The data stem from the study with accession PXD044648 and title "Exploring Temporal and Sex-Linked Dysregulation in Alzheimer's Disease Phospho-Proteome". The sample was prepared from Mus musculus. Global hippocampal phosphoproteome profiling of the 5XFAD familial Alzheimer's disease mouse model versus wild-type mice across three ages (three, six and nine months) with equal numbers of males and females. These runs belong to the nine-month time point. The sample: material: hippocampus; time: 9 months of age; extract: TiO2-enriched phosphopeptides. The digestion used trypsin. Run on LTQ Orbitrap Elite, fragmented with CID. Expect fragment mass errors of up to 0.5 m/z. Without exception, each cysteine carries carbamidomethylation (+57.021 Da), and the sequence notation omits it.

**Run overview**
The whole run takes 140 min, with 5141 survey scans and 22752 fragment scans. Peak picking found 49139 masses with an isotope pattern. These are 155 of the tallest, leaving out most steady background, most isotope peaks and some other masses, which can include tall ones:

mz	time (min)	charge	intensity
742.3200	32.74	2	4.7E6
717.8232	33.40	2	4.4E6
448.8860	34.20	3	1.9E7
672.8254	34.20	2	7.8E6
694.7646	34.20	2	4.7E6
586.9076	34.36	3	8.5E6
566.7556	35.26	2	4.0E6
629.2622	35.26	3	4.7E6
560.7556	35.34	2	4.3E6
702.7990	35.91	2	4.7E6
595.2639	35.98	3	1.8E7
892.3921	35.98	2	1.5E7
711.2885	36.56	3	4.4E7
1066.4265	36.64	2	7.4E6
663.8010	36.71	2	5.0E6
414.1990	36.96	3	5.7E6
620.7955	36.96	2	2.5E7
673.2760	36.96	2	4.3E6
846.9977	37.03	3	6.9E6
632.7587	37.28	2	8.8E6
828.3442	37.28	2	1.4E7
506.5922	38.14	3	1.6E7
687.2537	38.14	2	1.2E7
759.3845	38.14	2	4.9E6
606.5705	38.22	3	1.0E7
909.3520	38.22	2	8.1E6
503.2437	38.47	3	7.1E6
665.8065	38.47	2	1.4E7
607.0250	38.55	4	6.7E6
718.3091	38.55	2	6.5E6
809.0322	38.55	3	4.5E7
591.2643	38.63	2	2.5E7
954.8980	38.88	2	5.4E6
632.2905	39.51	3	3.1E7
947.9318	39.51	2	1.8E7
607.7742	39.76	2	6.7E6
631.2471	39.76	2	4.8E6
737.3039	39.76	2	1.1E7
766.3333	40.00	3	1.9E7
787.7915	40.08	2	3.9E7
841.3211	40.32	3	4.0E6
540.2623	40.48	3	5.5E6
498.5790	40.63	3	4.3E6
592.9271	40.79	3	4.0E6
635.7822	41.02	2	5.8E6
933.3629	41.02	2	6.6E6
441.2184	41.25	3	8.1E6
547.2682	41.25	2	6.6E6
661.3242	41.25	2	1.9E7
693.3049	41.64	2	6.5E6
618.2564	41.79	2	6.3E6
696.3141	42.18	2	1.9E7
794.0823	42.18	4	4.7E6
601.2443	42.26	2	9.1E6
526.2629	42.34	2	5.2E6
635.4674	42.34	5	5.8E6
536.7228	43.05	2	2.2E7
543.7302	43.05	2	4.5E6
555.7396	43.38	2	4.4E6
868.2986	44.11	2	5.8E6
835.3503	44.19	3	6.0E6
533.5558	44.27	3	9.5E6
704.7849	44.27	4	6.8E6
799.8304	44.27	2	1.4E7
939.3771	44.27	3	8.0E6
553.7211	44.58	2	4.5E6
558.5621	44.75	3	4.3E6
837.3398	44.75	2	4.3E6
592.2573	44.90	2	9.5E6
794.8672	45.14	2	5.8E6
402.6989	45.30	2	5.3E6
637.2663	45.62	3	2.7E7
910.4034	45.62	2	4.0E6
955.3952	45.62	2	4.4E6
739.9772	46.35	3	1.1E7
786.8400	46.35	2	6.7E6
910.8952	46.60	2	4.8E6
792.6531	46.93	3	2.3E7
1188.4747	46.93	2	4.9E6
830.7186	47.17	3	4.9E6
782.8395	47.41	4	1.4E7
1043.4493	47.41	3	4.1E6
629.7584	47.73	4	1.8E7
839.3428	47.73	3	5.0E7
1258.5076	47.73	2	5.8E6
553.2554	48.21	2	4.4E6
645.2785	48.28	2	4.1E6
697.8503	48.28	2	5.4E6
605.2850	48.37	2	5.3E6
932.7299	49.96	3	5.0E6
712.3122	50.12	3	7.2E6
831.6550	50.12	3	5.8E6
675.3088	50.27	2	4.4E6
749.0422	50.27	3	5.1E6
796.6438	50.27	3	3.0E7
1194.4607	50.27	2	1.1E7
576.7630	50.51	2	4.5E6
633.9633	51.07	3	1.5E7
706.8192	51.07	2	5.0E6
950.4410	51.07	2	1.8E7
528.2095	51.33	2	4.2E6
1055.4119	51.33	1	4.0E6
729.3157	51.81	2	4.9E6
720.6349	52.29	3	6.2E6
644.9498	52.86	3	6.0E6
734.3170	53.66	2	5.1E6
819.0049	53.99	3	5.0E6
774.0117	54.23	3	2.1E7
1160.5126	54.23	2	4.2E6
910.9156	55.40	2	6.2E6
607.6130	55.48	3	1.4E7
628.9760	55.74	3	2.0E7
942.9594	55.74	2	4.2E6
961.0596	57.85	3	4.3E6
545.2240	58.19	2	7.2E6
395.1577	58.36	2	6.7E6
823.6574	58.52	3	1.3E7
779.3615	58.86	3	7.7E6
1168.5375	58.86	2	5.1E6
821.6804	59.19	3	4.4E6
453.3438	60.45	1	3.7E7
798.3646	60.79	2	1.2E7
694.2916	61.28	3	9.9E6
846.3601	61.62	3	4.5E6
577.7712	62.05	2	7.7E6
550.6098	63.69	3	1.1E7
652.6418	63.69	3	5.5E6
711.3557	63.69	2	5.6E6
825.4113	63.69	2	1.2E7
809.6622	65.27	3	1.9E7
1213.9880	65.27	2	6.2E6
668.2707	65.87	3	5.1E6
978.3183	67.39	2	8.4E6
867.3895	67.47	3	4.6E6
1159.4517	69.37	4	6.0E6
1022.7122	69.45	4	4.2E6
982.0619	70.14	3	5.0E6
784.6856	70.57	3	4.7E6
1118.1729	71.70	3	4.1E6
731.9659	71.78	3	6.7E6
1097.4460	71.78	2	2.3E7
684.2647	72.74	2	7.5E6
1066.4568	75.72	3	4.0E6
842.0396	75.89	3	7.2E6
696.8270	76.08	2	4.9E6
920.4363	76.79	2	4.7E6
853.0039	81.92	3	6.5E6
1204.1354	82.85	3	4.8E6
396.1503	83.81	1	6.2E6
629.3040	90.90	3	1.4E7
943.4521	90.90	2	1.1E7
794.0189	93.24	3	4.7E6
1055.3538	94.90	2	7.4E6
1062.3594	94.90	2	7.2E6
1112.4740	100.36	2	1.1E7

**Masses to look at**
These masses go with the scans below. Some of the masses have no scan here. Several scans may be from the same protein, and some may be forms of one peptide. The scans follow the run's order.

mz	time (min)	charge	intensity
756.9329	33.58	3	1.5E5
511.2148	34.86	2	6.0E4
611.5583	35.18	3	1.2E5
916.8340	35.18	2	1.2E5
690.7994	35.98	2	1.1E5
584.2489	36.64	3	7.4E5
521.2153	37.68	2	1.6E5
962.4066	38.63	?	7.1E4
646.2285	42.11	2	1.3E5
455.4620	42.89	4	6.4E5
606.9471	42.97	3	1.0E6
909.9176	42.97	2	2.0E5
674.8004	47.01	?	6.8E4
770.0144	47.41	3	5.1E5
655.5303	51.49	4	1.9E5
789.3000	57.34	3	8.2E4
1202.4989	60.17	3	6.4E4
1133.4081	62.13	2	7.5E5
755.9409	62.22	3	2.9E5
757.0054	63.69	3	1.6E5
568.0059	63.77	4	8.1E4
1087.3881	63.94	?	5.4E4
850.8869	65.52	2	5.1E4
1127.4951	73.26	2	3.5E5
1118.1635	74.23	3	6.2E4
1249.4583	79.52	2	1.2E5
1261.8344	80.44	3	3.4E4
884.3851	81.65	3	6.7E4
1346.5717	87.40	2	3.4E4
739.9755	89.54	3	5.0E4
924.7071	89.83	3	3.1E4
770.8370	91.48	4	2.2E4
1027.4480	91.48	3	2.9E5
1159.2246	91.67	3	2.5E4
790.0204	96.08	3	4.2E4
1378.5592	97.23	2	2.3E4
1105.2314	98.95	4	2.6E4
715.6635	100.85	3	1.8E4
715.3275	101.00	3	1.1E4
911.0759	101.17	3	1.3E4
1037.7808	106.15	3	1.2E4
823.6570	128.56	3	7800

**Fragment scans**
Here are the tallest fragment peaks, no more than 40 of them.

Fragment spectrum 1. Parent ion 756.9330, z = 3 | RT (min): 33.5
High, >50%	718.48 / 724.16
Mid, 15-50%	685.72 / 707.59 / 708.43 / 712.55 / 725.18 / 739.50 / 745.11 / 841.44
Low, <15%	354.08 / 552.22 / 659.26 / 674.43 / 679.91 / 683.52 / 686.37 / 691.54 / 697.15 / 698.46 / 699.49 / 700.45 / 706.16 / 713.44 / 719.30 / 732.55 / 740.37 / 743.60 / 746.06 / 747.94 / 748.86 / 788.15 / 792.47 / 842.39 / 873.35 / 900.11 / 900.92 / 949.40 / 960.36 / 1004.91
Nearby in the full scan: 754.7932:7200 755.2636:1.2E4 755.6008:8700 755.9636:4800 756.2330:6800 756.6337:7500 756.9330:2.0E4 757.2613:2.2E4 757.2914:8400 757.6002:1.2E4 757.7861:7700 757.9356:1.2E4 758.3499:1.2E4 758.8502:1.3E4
Rank 1: ENQSEGKGS[+79.9663]DS[+79.9663]DSEGDNPEK (30%); alternatively ENQSEGKGS[+79.9663]DSDS[+79.9663]EGDNPEK (30%); alternatively ENQSEGKGSDS[+79.9663]DS[+79.9663]EGDNPEK (15%)
Localization is not certain.
From: Vacuolar protein sorting-associated protein 4A (Vps4a, Q8VEJ9), if the peptide is right
Peak labels (best match): b3-H2O (354.08); y6 (659.26); parent-H3PO4^3 (724.16); y13^2 (748.86); y7 (788.15); y15-H3PO4^2 (792.47); y15^2 (841.44)

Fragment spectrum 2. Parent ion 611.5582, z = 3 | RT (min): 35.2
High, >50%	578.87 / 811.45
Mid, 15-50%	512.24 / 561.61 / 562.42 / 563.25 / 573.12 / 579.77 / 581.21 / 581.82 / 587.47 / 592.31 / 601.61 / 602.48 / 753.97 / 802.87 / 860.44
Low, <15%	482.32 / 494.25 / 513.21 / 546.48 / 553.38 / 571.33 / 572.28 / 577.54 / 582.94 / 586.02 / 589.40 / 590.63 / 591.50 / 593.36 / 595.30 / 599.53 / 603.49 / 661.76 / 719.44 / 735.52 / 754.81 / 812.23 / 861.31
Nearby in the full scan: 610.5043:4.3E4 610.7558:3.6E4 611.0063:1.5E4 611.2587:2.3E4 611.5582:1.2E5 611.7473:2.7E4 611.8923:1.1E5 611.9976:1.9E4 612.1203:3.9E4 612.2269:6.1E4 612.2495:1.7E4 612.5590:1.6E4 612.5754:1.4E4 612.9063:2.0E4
Rank 1: IDS[+79.9663]DDDEEKEGDEEK (99%)
From: Protein IWS1 homolog (Iws1, Q8C1D8)
Peak labels: y8^2 (482.32); parent-H3PO4^3 (578.87); y10-H2O^2 (595.30); y11^2 (661.76); y12^2 (719.44); y13-H3PO4^2 (753.97); y13^2 (802.87); y14-H3PO4^2 (811.45); y14^2 (860.44)

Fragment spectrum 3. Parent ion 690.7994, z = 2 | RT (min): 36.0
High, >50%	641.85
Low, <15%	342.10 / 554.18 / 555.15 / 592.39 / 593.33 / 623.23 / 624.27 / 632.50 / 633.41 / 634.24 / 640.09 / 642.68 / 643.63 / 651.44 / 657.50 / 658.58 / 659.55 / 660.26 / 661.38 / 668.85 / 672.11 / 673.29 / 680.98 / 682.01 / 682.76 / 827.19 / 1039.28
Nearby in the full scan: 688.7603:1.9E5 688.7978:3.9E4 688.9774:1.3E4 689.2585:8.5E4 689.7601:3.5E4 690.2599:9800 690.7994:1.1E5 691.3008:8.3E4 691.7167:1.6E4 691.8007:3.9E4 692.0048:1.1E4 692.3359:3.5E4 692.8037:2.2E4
Rank 1: NRAPDS[+79.9663]GAEVER (90%)
From: Microtubule-associated protein 1A (Map1a, Q9QYR6)
Peak labels: b5 (554.18); b5+i (555.15); b6-H3PO4 (623.23); y11^2 (633.41); parent-H3PO4^2 (641.85); y6 (660.26); parent-H2O^2 (682.01); y7 (827.19)

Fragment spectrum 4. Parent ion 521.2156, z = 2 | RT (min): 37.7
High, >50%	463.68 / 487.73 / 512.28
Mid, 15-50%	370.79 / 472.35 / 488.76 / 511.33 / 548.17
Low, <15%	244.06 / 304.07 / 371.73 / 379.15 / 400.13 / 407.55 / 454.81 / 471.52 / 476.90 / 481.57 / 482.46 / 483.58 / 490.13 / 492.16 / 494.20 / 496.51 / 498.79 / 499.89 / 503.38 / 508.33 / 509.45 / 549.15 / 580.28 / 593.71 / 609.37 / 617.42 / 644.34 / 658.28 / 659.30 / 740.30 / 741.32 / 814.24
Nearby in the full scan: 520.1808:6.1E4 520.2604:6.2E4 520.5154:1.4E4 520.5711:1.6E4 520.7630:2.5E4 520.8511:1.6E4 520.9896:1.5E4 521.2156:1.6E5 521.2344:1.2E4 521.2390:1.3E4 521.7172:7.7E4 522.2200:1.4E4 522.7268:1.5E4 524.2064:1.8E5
Rank 1: QVS[+79.9663]VDEER (95%)
From: Junctophilin-3 (Jph3, Q9ET77)
Peak labels: y2 (304.07); parent-H3PO4^2 (472.35); b4 (494.20); b5-H3PO4 (511.33); parent-H2O^2 (512.28); y4 (548.17); y4+i (549.15); b5 (609.37); y6 (814.24)

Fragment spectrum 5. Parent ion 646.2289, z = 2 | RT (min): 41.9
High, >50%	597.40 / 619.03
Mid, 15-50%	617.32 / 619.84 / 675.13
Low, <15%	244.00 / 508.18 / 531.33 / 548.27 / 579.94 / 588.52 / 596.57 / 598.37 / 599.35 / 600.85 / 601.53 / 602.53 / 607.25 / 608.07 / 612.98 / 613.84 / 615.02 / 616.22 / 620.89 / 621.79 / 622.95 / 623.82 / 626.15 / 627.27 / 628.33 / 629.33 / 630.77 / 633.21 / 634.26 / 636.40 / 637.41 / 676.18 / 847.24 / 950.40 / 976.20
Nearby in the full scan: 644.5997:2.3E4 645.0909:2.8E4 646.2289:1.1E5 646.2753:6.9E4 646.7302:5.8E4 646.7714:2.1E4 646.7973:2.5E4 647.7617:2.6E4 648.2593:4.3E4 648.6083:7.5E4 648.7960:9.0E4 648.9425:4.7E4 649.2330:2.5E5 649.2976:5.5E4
Rank 1: TLTEGDS[+79.9663]PS[+79.9663]PQ (99%)
From: Transmembrane ascorbate-dependent reductase CYB561 (Cyb561, Q60720)
Peak labels: y2 (244.00); y4 (508.18); parent-H3PO4^2 (597.40); b6 (617.32); parent-H2O^2 (637.41); y5 (675.13); y5+i (676.18); y7 (847.24); b9-H3PO4 (950.40); y8 (976.20)

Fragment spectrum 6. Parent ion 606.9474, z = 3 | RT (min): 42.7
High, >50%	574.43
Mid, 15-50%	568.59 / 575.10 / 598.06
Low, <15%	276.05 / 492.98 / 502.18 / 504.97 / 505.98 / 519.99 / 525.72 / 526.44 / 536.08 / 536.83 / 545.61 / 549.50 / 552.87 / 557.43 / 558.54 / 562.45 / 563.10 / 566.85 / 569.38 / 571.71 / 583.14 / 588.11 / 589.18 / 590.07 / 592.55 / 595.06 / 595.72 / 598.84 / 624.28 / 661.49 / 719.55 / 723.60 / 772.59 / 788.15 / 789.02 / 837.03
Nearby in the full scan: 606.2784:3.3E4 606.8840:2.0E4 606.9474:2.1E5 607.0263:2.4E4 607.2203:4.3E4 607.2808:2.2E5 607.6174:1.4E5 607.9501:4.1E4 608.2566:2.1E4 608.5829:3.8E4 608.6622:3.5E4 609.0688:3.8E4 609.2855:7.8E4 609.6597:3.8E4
Rank 1: DEHLELRDKT[+79.9663]PEEK (99%)
From: Microtubule-associated protein 1A (Map1a, Q9QYR6)
Peak labels: y2 (276.05); y4 (502.18); b8^2 (504.97); y12^3 or b13-H3PO4^3 (525.72); y9-H3PO4^2 (549.50); b9^2 or y13^3 (568.59); parent-H3PO4^3 (574.43); y9-H2O^2 (589.18); y9^2 (598.06); b5 (624.28); b12-H3PO4^2 (723.60); b12^2 (772.59); b13^2 (837.03)

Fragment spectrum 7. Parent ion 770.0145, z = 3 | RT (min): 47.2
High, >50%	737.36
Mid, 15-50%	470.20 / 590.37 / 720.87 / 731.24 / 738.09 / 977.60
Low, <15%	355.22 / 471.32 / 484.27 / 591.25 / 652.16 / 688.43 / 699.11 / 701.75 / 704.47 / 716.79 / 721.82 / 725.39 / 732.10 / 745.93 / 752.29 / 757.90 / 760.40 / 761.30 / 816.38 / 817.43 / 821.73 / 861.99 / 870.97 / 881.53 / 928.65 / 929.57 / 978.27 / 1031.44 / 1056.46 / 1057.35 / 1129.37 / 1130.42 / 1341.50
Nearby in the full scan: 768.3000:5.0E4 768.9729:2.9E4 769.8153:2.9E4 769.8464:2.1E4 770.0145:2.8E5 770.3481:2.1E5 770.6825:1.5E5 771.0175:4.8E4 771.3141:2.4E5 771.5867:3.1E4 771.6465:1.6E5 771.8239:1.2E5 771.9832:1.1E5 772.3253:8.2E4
Rank 1: VPSAPGQES[+79.9663]PVPDTKST[+79.9663]PPTR (50%); alternatively VPSAPGQES[+79.9663]PVPDTKS[+79.9663]TPPTR (25%); alternatively VPSAPGQES[+79.9663]PVPDT[+79.9663]KSTPPTR (5%)
Localization is not certain.
From: Microtubule-associated protein 1A (Map1a, Q9QYR6)
Peak labels (best match): y4 (470.20); y4+i (471.32); y8^2 (484.27); y10^2 (590.37); y12^2 (688.43); y20-H3PO4^3 or y19^3 (704.47); y20-H2O^3 or y20-NH3^3 (731.24); parent-H3PO4^3 (737.36); y6 (738.09); b17-H3PO4^2 (870.97); y17^2 (977.60); b11-H3PO4 (1031.44); y19^2 (1056.46); b11 (1129.37); b11+i (1130.42); b13 (1341.50)

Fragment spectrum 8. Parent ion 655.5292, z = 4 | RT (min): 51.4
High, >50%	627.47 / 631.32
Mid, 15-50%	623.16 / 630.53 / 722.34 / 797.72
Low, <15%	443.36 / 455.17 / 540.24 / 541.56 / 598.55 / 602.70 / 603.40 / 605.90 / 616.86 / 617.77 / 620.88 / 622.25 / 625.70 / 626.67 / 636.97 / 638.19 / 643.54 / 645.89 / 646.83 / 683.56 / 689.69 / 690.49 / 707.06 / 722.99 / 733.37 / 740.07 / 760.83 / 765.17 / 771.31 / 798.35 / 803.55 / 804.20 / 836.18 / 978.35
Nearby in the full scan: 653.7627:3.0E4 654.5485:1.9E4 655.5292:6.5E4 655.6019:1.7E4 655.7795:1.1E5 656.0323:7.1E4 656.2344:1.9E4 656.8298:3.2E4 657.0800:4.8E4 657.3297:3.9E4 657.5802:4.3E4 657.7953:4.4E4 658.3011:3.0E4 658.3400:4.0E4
Rank 1: S[+79.9663]SSEGGDAGNDTRNTTADLQKAGEGT (30%)
Peak labels: parent-H3PO4^4 (631.32); y14-H2O^2 (722.34); b8 (771.31); y8 (803.55)

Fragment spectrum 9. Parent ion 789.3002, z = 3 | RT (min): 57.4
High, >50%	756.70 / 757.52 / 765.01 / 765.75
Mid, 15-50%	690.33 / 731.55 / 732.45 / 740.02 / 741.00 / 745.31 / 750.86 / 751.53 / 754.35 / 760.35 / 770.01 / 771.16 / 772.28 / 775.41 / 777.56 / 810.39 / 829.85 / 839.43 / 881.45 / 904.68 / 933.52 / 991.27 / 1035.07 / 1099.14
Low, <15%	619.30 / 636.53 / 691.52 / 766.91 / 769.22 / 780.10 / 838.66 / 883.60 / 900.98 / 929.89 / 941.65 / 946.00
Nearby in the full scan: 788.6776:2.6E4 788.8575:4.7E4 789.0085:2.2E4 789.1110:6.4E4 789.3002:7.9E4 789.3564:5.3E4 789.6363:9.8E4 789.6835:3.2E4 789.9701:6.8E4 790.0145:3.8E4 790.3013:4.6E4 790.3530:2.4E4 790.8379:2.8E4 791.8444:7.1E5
Rank 1: FLESAAADVSDEDEDEDT[+79.9663]DGR (70%); alternatively FLESAAADVS[+79.9663]DEDEDEDTDGR (20%)
Localization is not certain.
From: Striatin (Strn, O55106)
Peak labels (best match): b6 (619.30); b7 (690.33); y12^2 or b14-H2O^2 (731.55); y6-H2O (754.35); parent-H3PO4^3 (756.70); y14^2 (838.66)

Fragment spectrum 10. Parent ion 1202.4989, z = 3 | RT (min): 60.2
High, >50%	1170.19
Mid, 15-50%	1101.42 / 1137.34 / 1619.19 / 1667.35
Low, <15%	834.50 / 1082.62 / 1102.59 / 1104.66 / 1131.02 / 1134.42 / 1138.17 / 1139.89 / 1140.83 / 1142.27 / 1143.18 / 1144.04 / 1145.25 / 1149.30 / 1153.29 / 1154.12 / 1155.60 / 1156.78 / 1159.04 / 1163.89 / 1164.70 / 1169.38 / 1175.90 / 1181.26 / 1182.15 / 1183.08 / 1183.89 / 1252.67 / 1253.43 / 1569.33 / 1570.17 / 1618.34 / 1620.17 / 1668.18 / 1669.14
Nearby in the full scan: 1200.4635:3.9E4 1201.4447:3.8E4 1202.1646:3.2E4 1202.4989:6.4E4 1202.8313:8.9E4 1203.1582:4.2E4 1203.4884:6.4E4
Rank 1: unknown

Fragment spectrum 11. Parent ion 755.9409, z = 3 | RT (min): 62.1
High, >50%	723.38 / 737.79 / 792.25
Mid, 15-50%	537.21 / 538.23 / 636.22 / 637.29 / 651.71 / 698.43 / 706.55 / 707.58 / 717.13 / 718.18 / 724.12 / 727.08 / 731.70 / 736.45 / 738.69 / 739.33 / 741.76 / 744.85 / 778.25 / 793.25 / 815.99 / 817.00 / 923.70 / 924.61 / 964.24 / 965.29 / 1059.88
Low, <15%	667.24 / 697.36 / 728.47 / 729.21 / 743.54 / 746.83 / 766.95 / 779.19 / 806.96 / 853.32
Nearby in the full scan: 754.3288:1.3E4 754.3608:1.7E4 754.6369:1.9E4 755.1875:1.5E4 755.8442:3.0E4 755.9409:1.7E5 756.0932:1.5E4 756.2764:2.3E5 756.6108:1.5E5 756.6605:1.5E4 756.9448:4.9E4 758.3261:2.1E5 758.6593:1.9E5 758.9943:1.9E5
Rank 1: DYEEVGVDS[+79.9663]VEGEGEEEGEE (90%)
From: Tubulin alpha-1A chain (Tuba1a, P68369) (or a close relative)
Peak labels: b4 (537.21); b5 (636.22); b5+i (637.29); b11^2 (651.71); parent-H3PO4^3 (723.38); b13^2 (744.85); y7 (778.25); y7+i (779.19); b7 (792.25); b7+i (793.25); b16-H3PO4^2 (853.32); y9 (964.24); y9+i (965.29); b19^2 (1059.88)

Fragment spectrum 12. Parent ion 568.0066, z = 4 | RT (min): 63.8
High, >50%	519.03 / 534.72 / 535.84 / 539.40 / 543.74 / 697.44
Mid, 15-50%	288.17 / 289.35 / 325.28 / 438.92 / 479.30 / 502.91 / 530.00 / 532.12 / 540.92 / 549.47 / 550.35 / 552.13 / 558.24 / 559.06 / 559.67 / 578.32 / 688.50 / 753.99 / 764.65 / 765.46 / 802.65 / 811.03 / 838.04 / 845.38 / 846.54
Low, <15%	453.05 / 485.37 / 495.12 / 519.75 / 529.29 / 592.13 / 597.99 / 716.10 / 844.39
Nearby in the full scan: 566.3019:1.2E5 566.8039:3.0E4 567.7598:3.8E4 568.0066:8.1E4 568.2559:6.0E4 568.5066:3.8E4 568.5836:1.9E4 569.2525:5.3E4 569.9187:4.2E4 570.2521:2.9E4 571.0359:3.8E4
Rank 1: HGGGGIVANLS[+79.9663]EQS[+79.9663]LKDGVDR (90%)
From: Protein phosphatase 1 regulatory subunit 7 (Ppp1r7, Q3UM45)
Peak labels: b8^2 (325.28); b10^2 (438.92); b6 (479.30); y8^2 (485.37); parent-H3PO4^4 (543.74); y9^2 (549.47); b7 (578.32); y11^2 (697.44); y12^2 (753.99); y13^2 (811.03); y14^2 (846.54)

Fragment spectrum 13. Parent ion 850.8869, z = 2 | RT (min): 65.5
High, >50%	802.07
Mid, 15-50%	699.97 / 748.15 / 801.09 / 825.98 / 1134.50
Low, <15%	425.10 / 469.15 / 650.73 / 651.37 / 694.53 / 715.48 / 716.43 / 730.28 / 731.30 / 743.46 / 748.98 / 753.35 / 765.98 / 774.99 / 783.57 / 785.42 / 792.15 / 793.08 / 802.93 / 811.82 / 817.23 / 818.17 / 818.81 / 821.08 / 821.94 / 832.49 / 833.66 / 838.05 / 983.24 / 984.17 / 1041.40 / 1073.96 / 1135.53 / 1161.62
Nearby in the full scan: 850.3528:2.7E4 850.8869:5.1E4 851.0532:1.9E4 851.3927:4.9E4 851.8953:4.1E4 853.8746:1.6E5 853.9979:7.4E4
Rank 1: SQSPS[+79.9663]PPPLPEDLEK (90%)
From: Apoptotic chromatin condensation inducer in the nucleus (Acin1, Q9JIX8)
Peak labels: b5-H3PO4 (469.15); y13-H3PO4^2 (694.53); y12^2 (699.97); y6 (730.28); y6+i (731.30); y13^2 or b7-H2O (743.46); parent-H3PO4^2 (802.07); y10 (1134.50); y10+i (1135.53)

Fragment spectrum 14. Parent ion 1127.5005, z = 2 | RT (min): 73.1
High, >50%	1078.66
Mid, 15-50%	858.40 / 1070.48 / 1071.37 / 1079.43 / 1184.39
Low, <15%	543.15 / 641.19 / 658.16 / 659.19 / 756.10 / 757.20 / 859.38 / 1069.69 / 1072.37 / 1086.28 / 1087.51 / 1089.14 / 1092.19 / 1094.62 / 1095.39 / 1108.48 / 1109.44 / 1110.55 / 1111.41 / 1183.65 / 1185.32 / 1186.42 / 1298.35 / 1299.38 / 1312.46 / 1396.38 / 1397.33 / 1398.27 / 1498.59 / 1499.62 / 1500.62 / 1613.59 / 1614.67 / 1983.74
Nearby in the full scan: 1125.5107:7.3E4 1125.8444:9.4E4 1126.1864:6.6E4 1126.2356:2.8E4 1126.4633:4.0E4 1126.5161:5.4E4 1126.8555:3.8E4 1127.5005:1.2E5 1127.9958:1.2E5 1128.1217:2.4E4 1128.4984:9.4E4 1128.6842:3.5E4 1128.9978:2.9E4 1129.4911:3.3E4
Rank 1: RDS[+79.9663]SDDWEIPDGQITVGQR (50%); alternatively RDSS[+79.9663]DDWEIPDGQITVGQR (40%)
Localization is not certain.
From: Isoform 1 of Serine/threonine-protein kinase B-raf (Braf, P28028-1) (or a close relative)
Peak labels (best match): b5-H3PO4 (543.15); b5 (641.19); b6-H3PO4 (658.16); b6-H3PO4+i (659.19); b6 (756.10); b6+i (757.20); y8 (858.40); y8+i (859.38); y10 (1070.48); parent-H3PO4^2 (1078.66); b9-H3PO4 (1086.28); b9 (1184.39); b9+i (1185.32); b11-H3PO4 (1298.35); b11-H3PO4+i (1299.38); y12 (1312.46); b11 (1396.38); b11+i (1397.33); y13 (1498.59); y13+i (1499.62); y14 (1613.59); y14+i (1614.67)

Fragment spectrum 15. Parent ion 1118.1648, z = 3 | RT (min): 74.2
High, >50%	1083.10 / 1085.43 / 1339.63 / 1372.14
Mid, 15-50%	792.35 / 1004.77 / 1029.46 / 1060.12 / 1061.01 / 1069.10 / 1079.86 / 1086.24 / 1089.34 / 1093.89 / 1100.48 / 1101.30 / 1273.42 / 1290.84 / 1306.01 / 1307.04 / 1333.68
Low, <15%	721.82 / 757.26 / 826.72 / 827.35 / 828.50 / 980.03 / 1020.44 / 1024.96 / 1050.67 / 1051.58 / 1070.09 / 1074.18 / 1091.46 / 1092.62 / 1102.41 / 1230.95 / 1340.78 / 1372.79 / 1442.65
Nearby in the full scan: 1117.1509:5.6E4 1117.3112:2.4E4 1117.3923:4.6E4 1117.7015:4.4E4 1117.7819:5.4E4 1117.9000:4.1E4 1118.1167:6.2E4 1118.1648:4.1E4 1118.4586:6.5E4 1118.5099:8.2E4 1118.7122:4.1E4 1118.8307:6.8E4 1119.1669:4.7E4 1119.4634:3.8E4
Rank 1: unassigned

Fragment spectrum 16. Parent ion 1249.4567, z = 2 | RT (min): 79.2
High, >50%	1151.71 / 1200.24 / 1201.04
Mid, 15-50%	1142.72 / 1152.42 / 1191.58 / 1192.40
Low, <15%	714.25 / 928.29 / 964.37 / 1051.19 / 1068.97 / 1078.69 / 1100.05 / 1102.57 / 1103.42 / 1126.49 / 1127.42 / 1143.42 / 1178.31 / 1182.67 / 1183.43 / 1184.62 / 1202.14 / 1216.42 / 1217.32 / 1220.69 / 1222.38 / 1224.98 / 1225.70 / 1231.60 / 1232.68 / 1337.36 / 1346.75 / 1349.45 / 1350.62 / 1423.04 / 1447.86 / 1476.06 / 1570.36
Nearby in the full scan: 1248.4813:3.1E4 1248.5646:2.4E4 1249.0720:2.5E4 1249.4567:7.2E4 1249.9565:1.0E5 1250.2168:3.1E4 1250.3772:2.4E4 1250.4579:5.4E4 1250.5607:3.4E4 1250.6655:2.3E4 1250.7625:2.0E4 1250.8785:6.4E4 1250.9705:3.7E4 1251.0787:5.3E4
Rank 1: VAELEEEQSQGS[+79.9663]S[+79.9663]SYS[+79.9663]DWVK (15%); alternatively VAELEEEQSQGS[+79.9663]SS[+79.9663]YS[+79.9663]DWVK (10%); alternatively VAELEEEQSQGS[+79.9663]S[+79.9663]S[+79.9663]YSDWVK (10%); alternatively VAELEEEQSQGSS[+79.9663]S[+79.9663]YS[+79.9663]DWVK (5%)
Localization is not certain.
From: Microtubule-associated protein 1A (Map1a, Q9QYR6), if the peptide is right
Peak labels (best match): y5 (714.25); b8 (928.29); y7 (964.37); y17-H3PO4^2 (1051.19); y17^2 (1100.05); b10-NH3 (1126.49); b10 (1143.42); b11-H2O (1182.67); y10-H2O (1337.36); b12-H2O (1349.45); b12-H2O+i (1350.62); y12 (1570.36)

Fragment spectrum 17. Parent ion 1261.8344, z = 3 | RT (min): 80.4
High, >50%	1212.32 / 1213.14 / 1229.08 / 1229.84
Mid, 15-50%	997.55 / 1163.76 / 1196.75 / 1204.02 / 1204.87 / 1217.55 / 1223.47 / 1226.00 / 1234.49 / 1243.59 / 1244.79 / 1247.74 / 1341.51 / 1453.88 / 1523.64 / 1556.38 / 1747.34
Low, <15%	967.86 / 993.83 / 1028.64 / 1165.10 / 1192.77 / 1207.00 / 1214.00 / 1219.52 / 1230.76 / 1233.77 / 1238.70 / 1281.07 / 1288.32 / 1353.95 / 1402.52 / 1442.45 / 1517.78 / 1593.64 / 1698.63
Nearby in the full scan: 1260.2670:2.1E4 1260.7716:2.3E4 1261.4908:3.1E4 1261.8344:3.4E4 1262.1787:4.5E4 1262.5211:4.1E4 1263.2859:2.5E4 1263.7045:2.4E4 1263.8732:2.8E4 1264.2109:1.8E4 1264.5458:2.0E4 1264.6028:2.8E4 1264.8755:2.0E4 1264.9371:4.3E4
Rank 1: not identified

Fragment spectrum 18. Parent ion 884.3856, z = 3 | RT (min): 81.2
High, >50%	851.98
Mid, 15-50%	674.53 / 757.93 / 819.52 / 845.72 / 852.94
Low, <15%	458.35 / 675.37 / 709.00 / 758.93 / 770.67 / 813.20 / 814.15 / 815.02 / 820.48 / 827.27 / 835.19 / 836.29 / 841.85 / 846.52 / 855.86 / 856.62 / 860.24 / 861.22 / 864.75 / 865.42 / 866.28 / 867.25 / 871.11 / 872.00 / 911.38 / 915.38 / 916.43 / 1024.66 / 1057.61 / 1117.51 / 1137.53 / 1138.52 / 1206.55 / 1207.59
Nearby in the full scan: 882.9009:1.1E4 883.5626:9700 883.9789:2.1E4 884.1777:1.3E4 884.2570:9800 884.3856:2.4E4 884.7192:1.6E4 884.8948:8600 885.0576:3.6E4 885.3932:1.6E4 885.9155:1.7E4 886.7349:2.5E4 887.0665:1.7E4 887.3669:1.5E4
Rank 1: LTRS[+79.9663]PFEIIS[+79.9663]PPAS[+79.9663]PPEMTGQR (80%); alternatively LT[+79.9663]RSPFEIIS[+79.9663]PPAS[+79.9663]PPEMTGQR (10%)
Localization is not certain.
From: Microtubule-associated protein 1A (Map1a, Q9QYR6)
Peak labels (best match): y8^2 (458.35); y12^2 (674.53); y13-H3PO4^2 (709.00); y13^2 (757.93); parent-H3PO4^3 (851.98); b14-H2O^2 or b14-NH3^2 (860.24); y15^2 (871.11); b7 (911.38); y8 (915.38); y8+i (916.43); b8 (1024.66); y18^2 (1057.61); b9 (1137.53); b9+i (1138.52); b10-H3PO4 (1206.55); b10-H3PO4+i (1207.59)

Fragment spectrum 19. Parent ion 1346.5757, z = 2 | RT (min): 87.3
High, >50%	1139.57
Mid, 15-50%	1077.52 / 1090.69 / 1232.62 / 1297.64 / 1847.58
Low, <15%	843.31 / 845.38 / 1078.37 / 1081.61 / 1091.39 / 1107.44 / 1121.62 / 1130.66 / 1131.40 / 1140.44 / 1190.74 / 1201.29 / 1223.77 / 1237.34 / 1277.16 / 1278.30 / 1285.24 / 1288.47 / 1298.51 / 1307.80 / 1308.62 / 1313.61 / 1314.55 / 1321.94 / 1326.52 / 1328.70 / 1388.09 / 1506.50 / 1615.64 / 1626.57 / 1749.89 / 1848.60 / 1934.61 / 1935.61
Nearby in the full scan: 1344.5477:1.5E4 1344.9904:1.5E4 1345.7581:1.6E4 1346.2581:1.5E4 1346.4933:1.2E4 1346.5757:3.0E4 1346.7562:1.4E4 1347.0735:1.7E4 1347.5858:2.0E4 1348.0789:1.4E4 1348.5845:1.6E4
Rank 1: DLWPM[+15.9949]VSPEDTQSLSFSEES[+79.9663]PSK (65%); alternatively DLWPM[+15.9949]VSPEDTQSLSFSEESPS[+79.9663]K (15%); alternatively DLWPM[+15.9949]VSPEDTQSLSFS[+79.9663]EESPSK (15%)
Localization is not certain.
From: Microtubule-associated protein 1A (Map1a, Q9QYR6)
Peak labels (best match): y7 (843.31); b7 (845.38); y9 (1077.52); y9+i (1078.37); y19^2 or y20-H3PO4^2 (1090.69); y20^2 (1139.57); y21^2 (1232.62); y11 (1277.16); y11+i (1278.30); parent-H3PO4^2 (1297.64); y13 (1506.50); b14 (1615.64); y16-H3PO4 (1749.89); y16 (1847.58); y16+i (1848.60); y17 (1934.61)

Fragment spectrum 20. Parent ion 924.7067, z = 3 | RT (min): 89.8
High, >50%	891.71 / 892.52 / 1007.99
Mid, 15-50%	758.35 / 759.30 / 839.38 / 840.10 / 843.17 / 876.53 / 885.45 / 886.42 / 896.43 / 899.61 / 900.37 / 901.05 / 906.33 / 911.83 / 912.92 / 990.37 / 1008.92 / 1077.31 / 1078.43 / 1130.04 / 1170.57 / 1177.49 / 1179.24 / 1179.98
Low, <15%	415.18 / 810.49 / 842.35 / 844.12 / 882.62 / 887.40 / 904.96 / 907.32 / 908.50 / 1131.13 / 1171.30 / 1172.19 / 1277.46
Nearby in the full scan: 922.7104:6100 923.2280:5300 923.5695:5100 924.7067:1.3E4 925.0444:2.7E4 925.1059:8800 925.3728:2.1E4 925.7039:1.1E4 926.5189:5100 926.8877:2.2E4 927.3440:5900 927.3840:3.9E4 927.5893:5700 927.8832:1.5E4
Rank 1: DLWPM[+15.9949]VS[+79.9663]PEDTQSLSFSEES[+79.9663]PSK (65%); alternatively DLWPM[+15.9949]VS[+79.9663]PEDTQSLSFSEESPS[+79.9663]K (15%)
Localization is not certain.
From: Microtubule-associated protein 1A (Map1a, Q9QYR6), if the peptide is right
Peak labels (best match): b3 (415.18); b6 (758.35); b6+i (759.30); b14-H2O^2 (839.38); y7 (843.17); y8 (990.37); y17^2 (1007.99); y9 (1077.31); y9+i (1078.43); y20-H2O^2 (1170.57); y11 (1277.46)

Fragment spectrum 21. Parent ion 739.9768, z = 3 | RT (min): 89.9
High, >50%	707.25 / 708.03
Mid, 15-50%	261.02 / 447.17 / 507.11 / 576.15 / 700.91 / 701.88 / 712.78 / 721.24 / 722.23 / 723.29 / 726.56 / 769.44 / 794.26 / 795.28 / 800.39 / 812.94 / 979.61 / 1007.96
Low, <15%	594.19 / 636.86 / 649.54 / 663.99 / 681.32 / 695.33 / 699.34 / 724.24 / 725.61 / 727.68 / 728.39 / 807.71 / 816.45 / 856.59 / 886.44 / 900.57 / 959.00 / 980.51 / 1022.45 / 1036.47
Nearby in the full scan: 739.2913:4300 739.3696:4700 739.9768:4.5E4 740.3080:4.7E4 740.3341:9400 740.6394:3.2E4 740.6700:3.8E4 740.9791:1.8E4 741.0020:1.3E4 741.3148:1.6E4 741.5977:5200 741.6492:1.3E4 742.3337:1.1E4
Rank 1: S[+79.9663]PESLSSPAMEDLAM[+15.9949]EWGGK (75%); alternatively SPES[+79.9663]LSSPAMEDLAM[+15.9949]EWGGK (10%)
Localization is not certain.
From: Microtubule-associated protein 1A (Map1a, Q9QYR6)
Peak labels (best match): y3 (261.02); y4 (447.17); y5 or y10^2 (576.15); b5 (594.19); b13-H3PO4^2 (663.99); b6 (681.32); b14-H3PO4^2 (699.34); parent-H3PO4^3 (707.25); b13^2 (712.78); y6 (723.29); y6+i (724.24); y13^2 (725.61); y14^2 (769.44); y7 (794.26); y7+i (795.28); y15^2 (812.94); b16^2 (886.44); b18-H3PO4^2 (959.00); b17^2 (979.61); b18^2 (1007.96); y9 (1022.45); b19^2 (1036.47)

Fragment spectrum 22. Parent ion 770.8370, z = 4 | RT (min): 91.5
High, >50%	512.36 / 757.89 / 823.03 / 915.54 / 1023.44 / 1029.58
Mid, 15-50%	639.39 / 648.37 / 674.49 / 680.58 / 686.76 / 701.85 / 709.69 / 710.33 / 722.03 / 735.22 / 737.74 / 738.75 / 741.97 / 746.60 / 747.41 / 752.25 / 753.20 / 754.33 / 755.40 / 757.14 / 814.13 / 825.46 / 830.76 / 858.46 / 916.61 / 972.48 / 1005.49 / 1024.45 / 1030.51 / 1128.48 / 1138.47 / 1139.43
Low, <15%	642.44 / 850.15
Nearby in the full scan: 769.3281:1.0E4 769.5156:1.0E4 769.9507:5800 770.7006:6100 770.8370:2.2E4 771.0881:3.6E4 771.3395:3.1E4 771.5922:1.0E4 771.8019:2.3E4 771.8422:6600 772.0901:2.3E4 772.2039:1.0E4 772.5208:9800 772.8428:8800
Rank 1: ENAEKDEDDVEQELANLDPTWVES[+79.9663]PK (90%)
From: SRSF protein kinase 2 (Srpk2, O54781)
Peak labels: y8^2 (512.36); y5 (639.39); b12^2 (701.85); parent-H3PO4^4 (746.60); b14^2 (823.03); y6 (825.46); b15^2 (858.46); b16^2 (915.54); y8-H2O (1005.49); y8 (1023.44); y8+i (1024.45); b18^2 (1029.58); b20^2 or b10-NH3 (1128.48); y9 (1138.47); y9+i (1139.43)

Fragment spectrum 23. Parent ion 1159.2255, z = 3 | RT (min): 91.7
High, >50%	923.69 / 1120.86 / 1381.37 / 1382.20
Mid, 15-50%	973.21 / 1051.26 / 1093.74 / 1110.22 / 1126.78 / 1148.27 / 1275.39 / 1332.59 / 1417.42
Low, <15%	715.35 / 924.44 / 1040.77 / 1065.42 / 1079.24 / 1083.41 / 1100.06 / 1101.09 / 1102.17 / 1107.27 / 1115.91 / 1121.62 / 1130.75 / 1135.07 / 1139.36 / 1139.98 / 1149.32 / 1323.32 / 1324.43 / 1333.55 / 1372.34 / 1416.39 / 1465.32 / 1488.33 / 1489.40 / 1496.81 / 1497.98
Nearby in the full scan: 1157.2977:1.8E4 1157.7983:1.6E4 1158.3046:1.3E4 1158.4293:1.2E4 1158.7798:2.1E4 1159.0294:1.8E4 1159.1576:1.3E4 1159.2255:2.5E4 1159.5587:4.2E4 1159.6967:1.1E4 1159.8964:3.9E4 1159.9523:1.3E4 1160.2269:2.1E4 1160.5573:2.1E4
Rank 1: LQELCAPDSS[+79.9663]PPGVVPVLSAHSPSVGSEYFIR (70%); alternatively LQELCAPDS[+79.9663]SPPGVVPVLSAHSPSVGSEYFIR (15%)
Localization is not certain.
From: Serine/threonine-protein kinase LMTK1 (Aatk, Q80YE4)
Peak labels (best match): b6 (715.35); y17^2 (923.69); y18^2 (973.21); y20^2 (1051.26); b10-H3PO4 (1083.41); y21^2 (1100.06); parent-H3PO4^3 (1126.78); y22^2 (1148.27); y24^2 (1275.39); y25^2 or y26-H3PO4^2 (1332.59); y26-H2O^2 (1372.34); y26^2 (1381.37); y28^2 (1496.81)

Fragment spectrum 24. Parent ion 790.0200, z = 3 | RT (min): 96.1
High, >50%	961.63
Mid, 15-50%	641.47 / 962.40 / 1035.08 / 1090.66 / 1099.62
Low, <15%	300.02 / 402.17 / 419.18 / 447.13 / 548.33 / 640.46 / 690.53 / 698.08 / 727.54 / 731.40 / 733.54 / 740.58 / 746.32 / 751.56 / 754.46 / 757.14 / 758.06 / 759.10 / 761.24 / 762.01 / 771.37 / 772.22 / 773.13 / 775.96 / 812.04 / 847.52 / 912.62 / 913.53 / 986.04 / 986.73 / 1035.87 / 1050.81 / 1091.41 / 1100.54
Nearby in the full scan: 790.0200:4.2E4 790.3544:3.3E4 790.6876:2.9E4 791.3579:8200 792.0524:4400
Rank 1: GIEFPMADLDALS[+79.9663]PIHT[+79.9663]PQR (99%)
From: TOM1-like protein 2 (Tom1l2, Q5SRX1)
Peak labels: b3 (300.02); a4 (419.18); b4 (447.13); y10^2 (640.46); y16^3 (641.47); y17^3 (690.53); y11^2 (698.08); b7 (746.32); y12^2 (754.46); y13^2 (812.04); y14^2 (847.52); y16-H3PO4^2 (912.62); y16^2 (961.63); y17-H3PO4^2 (986.04); y17^2 (1035.08); y18-H2O^2 (1090.66); y18^2 (1099.62)

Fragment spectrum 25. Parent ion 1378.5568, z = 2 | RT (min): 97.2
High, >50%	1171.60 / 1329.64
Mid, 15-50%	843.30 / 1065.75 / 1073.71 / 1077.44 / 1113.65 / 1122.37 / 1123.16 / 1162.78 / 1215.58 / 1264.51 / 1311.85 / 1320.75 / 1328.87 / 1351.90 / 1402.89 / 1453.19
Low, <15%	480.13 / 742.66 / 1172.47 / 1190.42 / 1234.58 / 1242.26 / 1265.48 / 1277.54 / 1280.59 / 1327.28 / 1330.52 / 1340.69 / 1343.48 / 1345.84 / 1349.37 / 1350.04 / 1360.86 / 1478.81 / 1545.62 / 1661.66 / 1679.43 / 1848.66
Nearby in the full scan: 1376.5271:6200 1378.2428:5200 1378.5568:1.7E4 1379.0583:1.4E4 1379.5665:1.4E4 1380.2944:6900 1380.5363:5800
Rank 1: DLWPMVS[+79.9663]PEDTQSLSFSEES[+79.9663]PSK (60%); alternatively DLWPMVS[+79.9663]PEDTQSLSFSEESPS[+79.9663]K (15%); alternatively DLWPMVS[+79.9663]PEDTQSLSFS[+79.9663]EESPSK (5%)
Localization is not certain.
From: Microtubule-associated protein 1A (Map1a, Q9QYR6)
Peak labels (best match): y4-H2O (480.13); y7 (843.30); y9 (1077.44); y20-H2O^2 (1162.78); y20^2 (1171.60); y10 (1190.42); y21-H3PO4^2 (1215.58); y21^2 (1264.51); y11 (1277.54); parent-H3PO4^2 (1329.64); b14-H2O (1661.66)

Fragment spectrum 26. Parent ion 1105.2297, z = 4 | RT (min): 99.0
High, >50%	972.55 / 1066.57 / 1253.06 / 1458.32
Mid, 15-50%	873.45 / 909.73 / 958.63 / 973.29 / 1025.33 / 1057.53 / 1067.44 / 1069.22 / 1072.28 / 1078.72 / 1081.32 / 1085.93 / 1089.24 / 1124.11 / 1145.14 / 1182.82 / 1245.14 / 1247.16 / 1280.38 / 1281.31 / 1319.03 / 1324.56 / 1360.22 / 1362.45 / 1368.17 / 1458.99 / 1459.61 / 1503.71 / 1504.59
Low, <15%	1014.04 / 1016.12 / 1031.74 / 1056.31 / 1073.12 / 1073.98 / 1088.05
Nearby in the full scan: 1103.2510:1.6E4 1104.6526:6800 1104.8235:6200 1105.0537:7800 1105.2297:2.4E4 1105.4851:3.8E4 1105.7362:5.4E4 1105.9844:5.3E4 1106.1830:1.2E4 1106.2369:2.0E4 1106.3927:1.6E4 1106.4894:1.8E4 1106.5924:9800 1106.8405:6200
Rank 1: TSEFPTPLFSGPLEPVACGSVISEGS[+79.9663]PLTEQEESS[+79.9663]PSHDR (45%); alternatively TSEFPTPLFSGPLEPVACGSVISEGS[+79.9663]PLTEQEES[+79.9663]SPSHDR (10%); alternatively TSEFPTPLFSGPLEPVACGSVISEGS[+79.9663]PLTEQEESSPS[+79.9663]HDR (10%)
Localization is not certain.
From: SRSF protein kinase 2 (Srpk2, O54781), if the peptide is right
Peak labels (best match): b8 (873.45); y16^2 (958.63); y26^3 (972.55); y9-H3PO4 (1025.33); y18^2 (1066.57); b21-H2O^2 (1078.72); y29^3 (1085.93); y32^3 (1182.82); y23^2 (1324.56); y24^2 (1360.22); y11-H2O (1362.45); y26^2 (1458.32); b14 (1503.71); b14+i (1504.59)

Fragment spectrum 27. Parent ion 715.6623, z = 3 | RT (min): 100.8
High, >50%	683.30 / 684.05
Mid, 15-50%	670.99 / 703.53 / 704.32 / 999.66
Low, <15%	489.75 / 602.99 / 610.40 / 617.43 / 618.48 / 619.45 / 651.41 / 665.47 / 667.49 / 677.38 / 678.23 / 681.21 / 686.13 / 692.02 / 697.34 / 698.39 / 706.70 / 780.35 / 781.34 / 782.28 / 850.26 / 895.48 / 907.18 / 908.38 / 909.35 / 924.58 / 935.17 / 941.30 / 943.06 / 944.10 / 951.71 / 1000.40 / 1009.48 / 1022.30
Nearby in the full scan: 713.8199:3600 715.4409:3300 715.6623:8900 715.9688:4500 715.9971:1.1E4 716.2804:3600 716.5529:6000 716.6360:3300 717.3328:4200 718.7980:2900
Rank 1: ELALSS[+79.9663]PEDLTQDFEELK picked at isotope +1 (60%); alternatively ELALS[+79.9663]SPEDLTQDFEELK picked at isotope +1 (30%)
Localization is not certain.
From: Microtubule-associated protein 1A (Map1a, Q9QYR6)
Peak labels (best match): y5 (665.47); b6 (681.21); y11^2 (684.05); y6 (780.35); y6+i (781.34); y7 (908.38); y7+i (909.35); b9-H3PO4 (924.58); y16^2 (951.71); b17^2 (999.66); y8 (1009.48); b9 (1022.30)

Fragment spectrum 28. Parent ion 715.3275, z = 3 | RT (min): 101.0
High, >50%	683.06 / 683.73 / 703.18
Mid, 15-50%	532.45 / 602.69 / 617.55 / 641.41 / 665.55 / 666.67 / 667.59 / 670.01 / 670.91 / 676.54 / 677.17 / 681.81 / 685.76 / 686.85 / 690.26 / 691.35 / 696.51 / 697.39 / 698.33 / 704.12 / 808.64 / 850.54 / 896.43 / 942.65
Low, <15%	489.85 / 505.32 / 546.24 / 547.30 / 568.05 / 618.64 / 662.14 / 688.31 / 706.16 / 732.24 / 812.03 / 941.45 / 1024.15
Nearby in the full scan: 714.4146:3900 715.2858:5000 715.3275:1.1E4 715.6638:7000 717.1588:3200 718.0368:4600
Rank 1: ELALSS[+79.9663]PEDLTQDFEELK (35%); alternatively ELALS[+79.9663]SPEDLTQDFEELK (20%)
Localization is not certain.
From: Microtubule-associated protein 1A (Map1a, Q9QYR6), if the peptide is right
Peak labels (best match): y8^2 (505.32); y5 (665.55); y11^2 (683.73)

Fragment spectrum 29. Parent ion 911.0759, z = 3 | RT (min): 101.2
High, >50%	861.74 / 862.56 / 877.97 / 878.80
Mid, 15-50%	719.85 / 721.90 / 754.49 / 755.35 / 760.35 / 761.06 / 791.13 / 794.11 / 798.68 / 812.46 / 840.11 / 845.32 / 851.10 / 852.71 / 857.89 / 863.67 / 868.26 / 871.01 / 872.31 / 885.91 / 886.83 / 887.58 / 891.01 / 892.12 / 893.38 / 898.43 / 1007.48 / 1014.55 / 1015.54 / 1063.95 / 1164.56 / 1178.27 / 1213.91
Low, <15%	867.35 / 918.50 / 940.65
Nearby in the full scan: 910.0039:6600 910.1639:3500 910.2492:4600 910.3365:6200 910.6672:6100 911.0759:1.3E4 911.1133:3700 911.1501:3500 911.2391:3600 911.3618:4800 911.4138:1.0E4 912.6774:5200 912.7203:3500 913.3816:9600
Rank 1: AAYADLLT[+79.9663]PLISKLS[+79.9663]PYPSS[+79.9663]PMR (30%); alternatively AAYADLLT[+79.9663]PLISKLS[+79.9663]PYPS[+79.9663]SPMR (5%)
Localization is not certain.
From: WD repeat-containing protein 47 (Wdr47, Q8CGF6), if the peptide is right
Peak labels (best match): b13^2 (719.85); y6 (754.49); y14^2 or y15-H3PO4^2 (868.26); b9-H3PO4 (898.43); b17-H3PO4^2 (940.65); y16^2 (1007.48); y8 (1014.55); y17^2 (1063.95); y19^2 (1178.27); y20^2 or b21^2 (1213.91)

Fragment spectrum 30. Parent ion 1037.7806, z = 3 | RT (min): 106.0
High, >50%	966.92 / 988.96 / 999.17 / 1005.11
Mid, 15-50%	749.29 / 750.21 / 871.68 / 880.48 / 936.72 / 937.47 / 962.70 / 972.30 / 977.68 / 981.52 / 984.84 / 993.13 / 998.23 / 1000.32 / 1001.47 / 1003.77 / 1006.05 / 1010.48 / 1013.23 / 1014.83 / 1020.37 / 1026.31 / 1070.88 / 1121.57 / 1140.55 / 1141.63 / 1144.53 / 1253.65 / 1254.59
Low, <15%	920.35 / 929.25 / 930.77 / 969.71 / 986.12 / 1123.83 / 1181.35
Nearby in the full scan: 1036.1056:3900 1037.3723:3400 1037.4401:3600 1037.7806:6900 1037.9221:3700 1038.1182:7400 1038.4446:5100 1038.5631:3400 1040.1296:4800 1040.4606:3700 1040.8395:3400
Rank 1: unidentified

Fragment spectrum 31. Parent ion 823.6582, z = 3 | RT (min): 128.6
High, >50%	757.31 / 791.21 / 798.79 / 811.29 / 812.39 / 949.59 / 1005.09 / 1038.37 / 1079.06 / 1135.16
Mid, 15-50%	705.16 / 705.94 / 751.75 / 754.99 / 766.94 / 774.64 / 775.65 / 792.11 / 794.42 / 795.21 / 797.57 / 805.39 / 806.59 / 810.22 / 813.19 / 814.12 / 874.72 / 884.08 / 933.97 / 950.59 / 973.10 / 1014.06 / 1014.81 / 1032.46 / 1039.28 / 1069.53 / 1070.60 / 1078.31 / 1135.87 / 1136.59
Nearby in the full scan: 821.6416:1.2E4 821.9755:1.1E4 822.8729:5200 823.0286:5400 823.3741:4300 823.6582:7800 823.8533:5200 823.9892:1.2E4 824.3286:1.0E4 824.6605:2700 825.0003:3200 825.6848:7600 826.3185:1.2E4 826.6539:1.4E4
Rank 1: AELEEMEEVHPSDEEEEET[+79.9663]K (45%); alternatively AELEEMEEVHPS[+79.9663]DEEEEETK (45%)
Localization is not certain.
From: Microtubule-associated protein 1A (Map1a, Q9QYR6)
Peak labels (best match): y11^2 (705.16); y12^2 (754.99); y18^3 (757.31); parent-H3PO4^3 (791.21); y14^2 (884.08); y15^2 (949.59); y7 (973.10); y16^2 (1014.06); y17-H2O^2 (1069.53); y17^2 (1078.31); y18^2 (1135.16)

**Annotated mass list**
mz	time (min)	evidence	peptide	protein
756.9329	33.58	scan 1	ENQSEGKGS[+79.9663]DS[+79.9663]DSEGDNPEK (only a guess)	Vps4a, if the peptide is right
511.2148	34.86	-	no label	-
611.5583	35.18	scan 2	IDS[+79.9663]DDDEEKEGDEEK	Iws1
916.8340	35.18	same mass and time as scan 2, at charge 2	IDS[+79.9663]DDDEEKEGDEEK	Iws1
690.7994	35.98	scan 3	NRAPDS[+79.9663]GAEVER	Map1a
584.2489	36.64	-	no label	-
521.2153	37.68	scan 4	QVS[+79.9663]VDEER	Jph3
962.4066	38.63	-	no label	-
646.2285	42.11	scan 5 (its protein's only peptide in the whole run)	TLTEGDS[+79.9663]PS[+79.9663]PQ	Cyb561 (rests on one peptide)
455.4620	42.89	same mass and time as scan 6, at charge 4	DEHLELRDKT[+79.9663]PEEK	Map1a
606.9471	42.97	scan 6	DEHLELRDKT[+79.9663]PEEK	Map1a
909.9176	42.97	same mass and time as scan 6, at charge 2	DEHLELRDKT[+79.9663]PEEK	Map1a
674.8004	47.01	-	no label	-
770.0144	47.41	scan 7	VPSAPGQES[+79.9663]PVPDTKST[+79.9663]PPTR (site uncertain)	Map1a
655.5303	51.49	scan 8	S[+79.9663]SSEGGDAGNDTRNTTADLQKAGEGT (only a guess)	-
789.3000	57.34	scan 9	FLESAAADVSDEDEDEDT[+79.9663]DGR (site uncertain)	Strn
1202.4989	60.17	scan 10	no label	-
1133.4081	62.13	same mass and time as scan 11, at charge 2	DYEEVGVDS[+79.9663]VEGEGEEEGEE	Tuba1a (or a close relative)
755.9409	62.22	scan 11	DYEEVGVDS[+79.9663]VEGEGEEEGEE	Tuba1a (or a close relative)
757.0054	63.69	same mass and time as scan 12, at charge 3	HGGGGIVANLS[+79.9663]EQS[+79.9663]LKDGVDR	Ppp1r7
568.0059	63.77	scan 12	HGGGGIVANLS[+79.9663]EQS[+79.9663]LKDGVDR	Ppp1r7
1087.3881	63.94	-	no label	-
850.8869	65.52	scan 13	SQSPS[+79.9663]PPPLPEDLEK	Acin1
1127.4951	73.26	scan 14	RDS[+79.9663]SDDWEIPDGQITVGQR (site uncertain)	Braf (or a close relative)
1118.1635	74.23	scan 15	no label	-
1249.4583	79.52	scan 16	VAELEEEQSQGS[+79.9663]S[+79.9663]SYS[+79.9663]DWVK (only a guess)	Map1a, if the peptide is right
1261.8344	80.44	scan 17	no label	-
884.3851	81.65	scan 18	LTRS[+79.9663]PFEIIS[+79.9663]PPAS[+79.9663]PPEMTGQR (site uncertain)	Map1a
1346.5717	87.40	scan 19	DLWPM[+15.9949]VSPEDTQSLSFSEES[+79.9663]PSK (site uncertain)	Map1a
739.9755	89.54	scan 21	S[+79.9663]PESLSSPAMEDLAM[+15.9949]EWGGK (site uncertain)	Map1a
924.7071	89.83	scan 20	DLWPM[+15.9949]VS[+79.9663]PEDTQSLSFSEES[+79.9663]PSK (uncertain)	Map1a, if the peptide is right
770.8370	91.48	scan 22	ENAEKDEDDVEQELANLDPTWVES[+79.9663]PK	Srpk2
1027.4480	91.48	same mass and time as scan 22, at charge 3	ENAEKDEDDVEQELANLDPTWVES[+79.9663]PK	Srpk2
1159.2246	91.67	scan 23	LQELCAPDSS[+79.9663]PPGVVPVLSAHSPSVGSEYFIR (site uncertain)	Aatk
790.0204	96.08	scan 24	GIEFPMADLDALS[+79.9663]PIHT[+79.9663]PQR	Tom1l2
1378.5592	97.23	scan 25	DLWPMVS[+79.9663]PEDTQSLSFSEES[+79.9663]PSK (site uncertain)	Map1a
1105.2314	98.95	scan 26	TSEFPTPLFSGPLEPVACGSVISEGS[+79.9663]PLTEQEESS[+79.9663]PSHDR (only a guess)	Srpk2, if the peptide is right
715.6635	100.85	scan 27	ELALSS[+79.9663]PEDLTQDFEELK picked at isotope +1 (site uncertain)	Map1a
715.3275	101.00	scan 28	ELALSS[+79.9663]PEDLTQDFEELK (only a guess)	Map1a, if the peptide is right
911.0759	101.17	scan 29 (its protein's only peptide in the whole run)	AAYADLLT[+79.9663]PLISKLS[+79.9663]PYPSS[+79.9663]PMR (only a guess)	Wdr47, if the peptide is right (rests on one peptide)
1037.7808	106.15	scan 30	no label	-
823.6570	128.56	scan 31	AELEEMEEVHPSDEEEEET[+79.9663]K (site uncertain)	Map1a

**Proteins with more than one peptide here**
- Scans 3, 6, 7, 18, 19, 21, 25, 27 and 31: 8 peptides of Microtubule-associated protein 1A (Map1a, Q9QYR6). These scans cover residues 522-539, 606-617, 656-675, 1171-1193, 1310-1329, 1463-1476 and 1759-1801 of its 2776 residues. Scans 16, 20 and 28 may belong here too.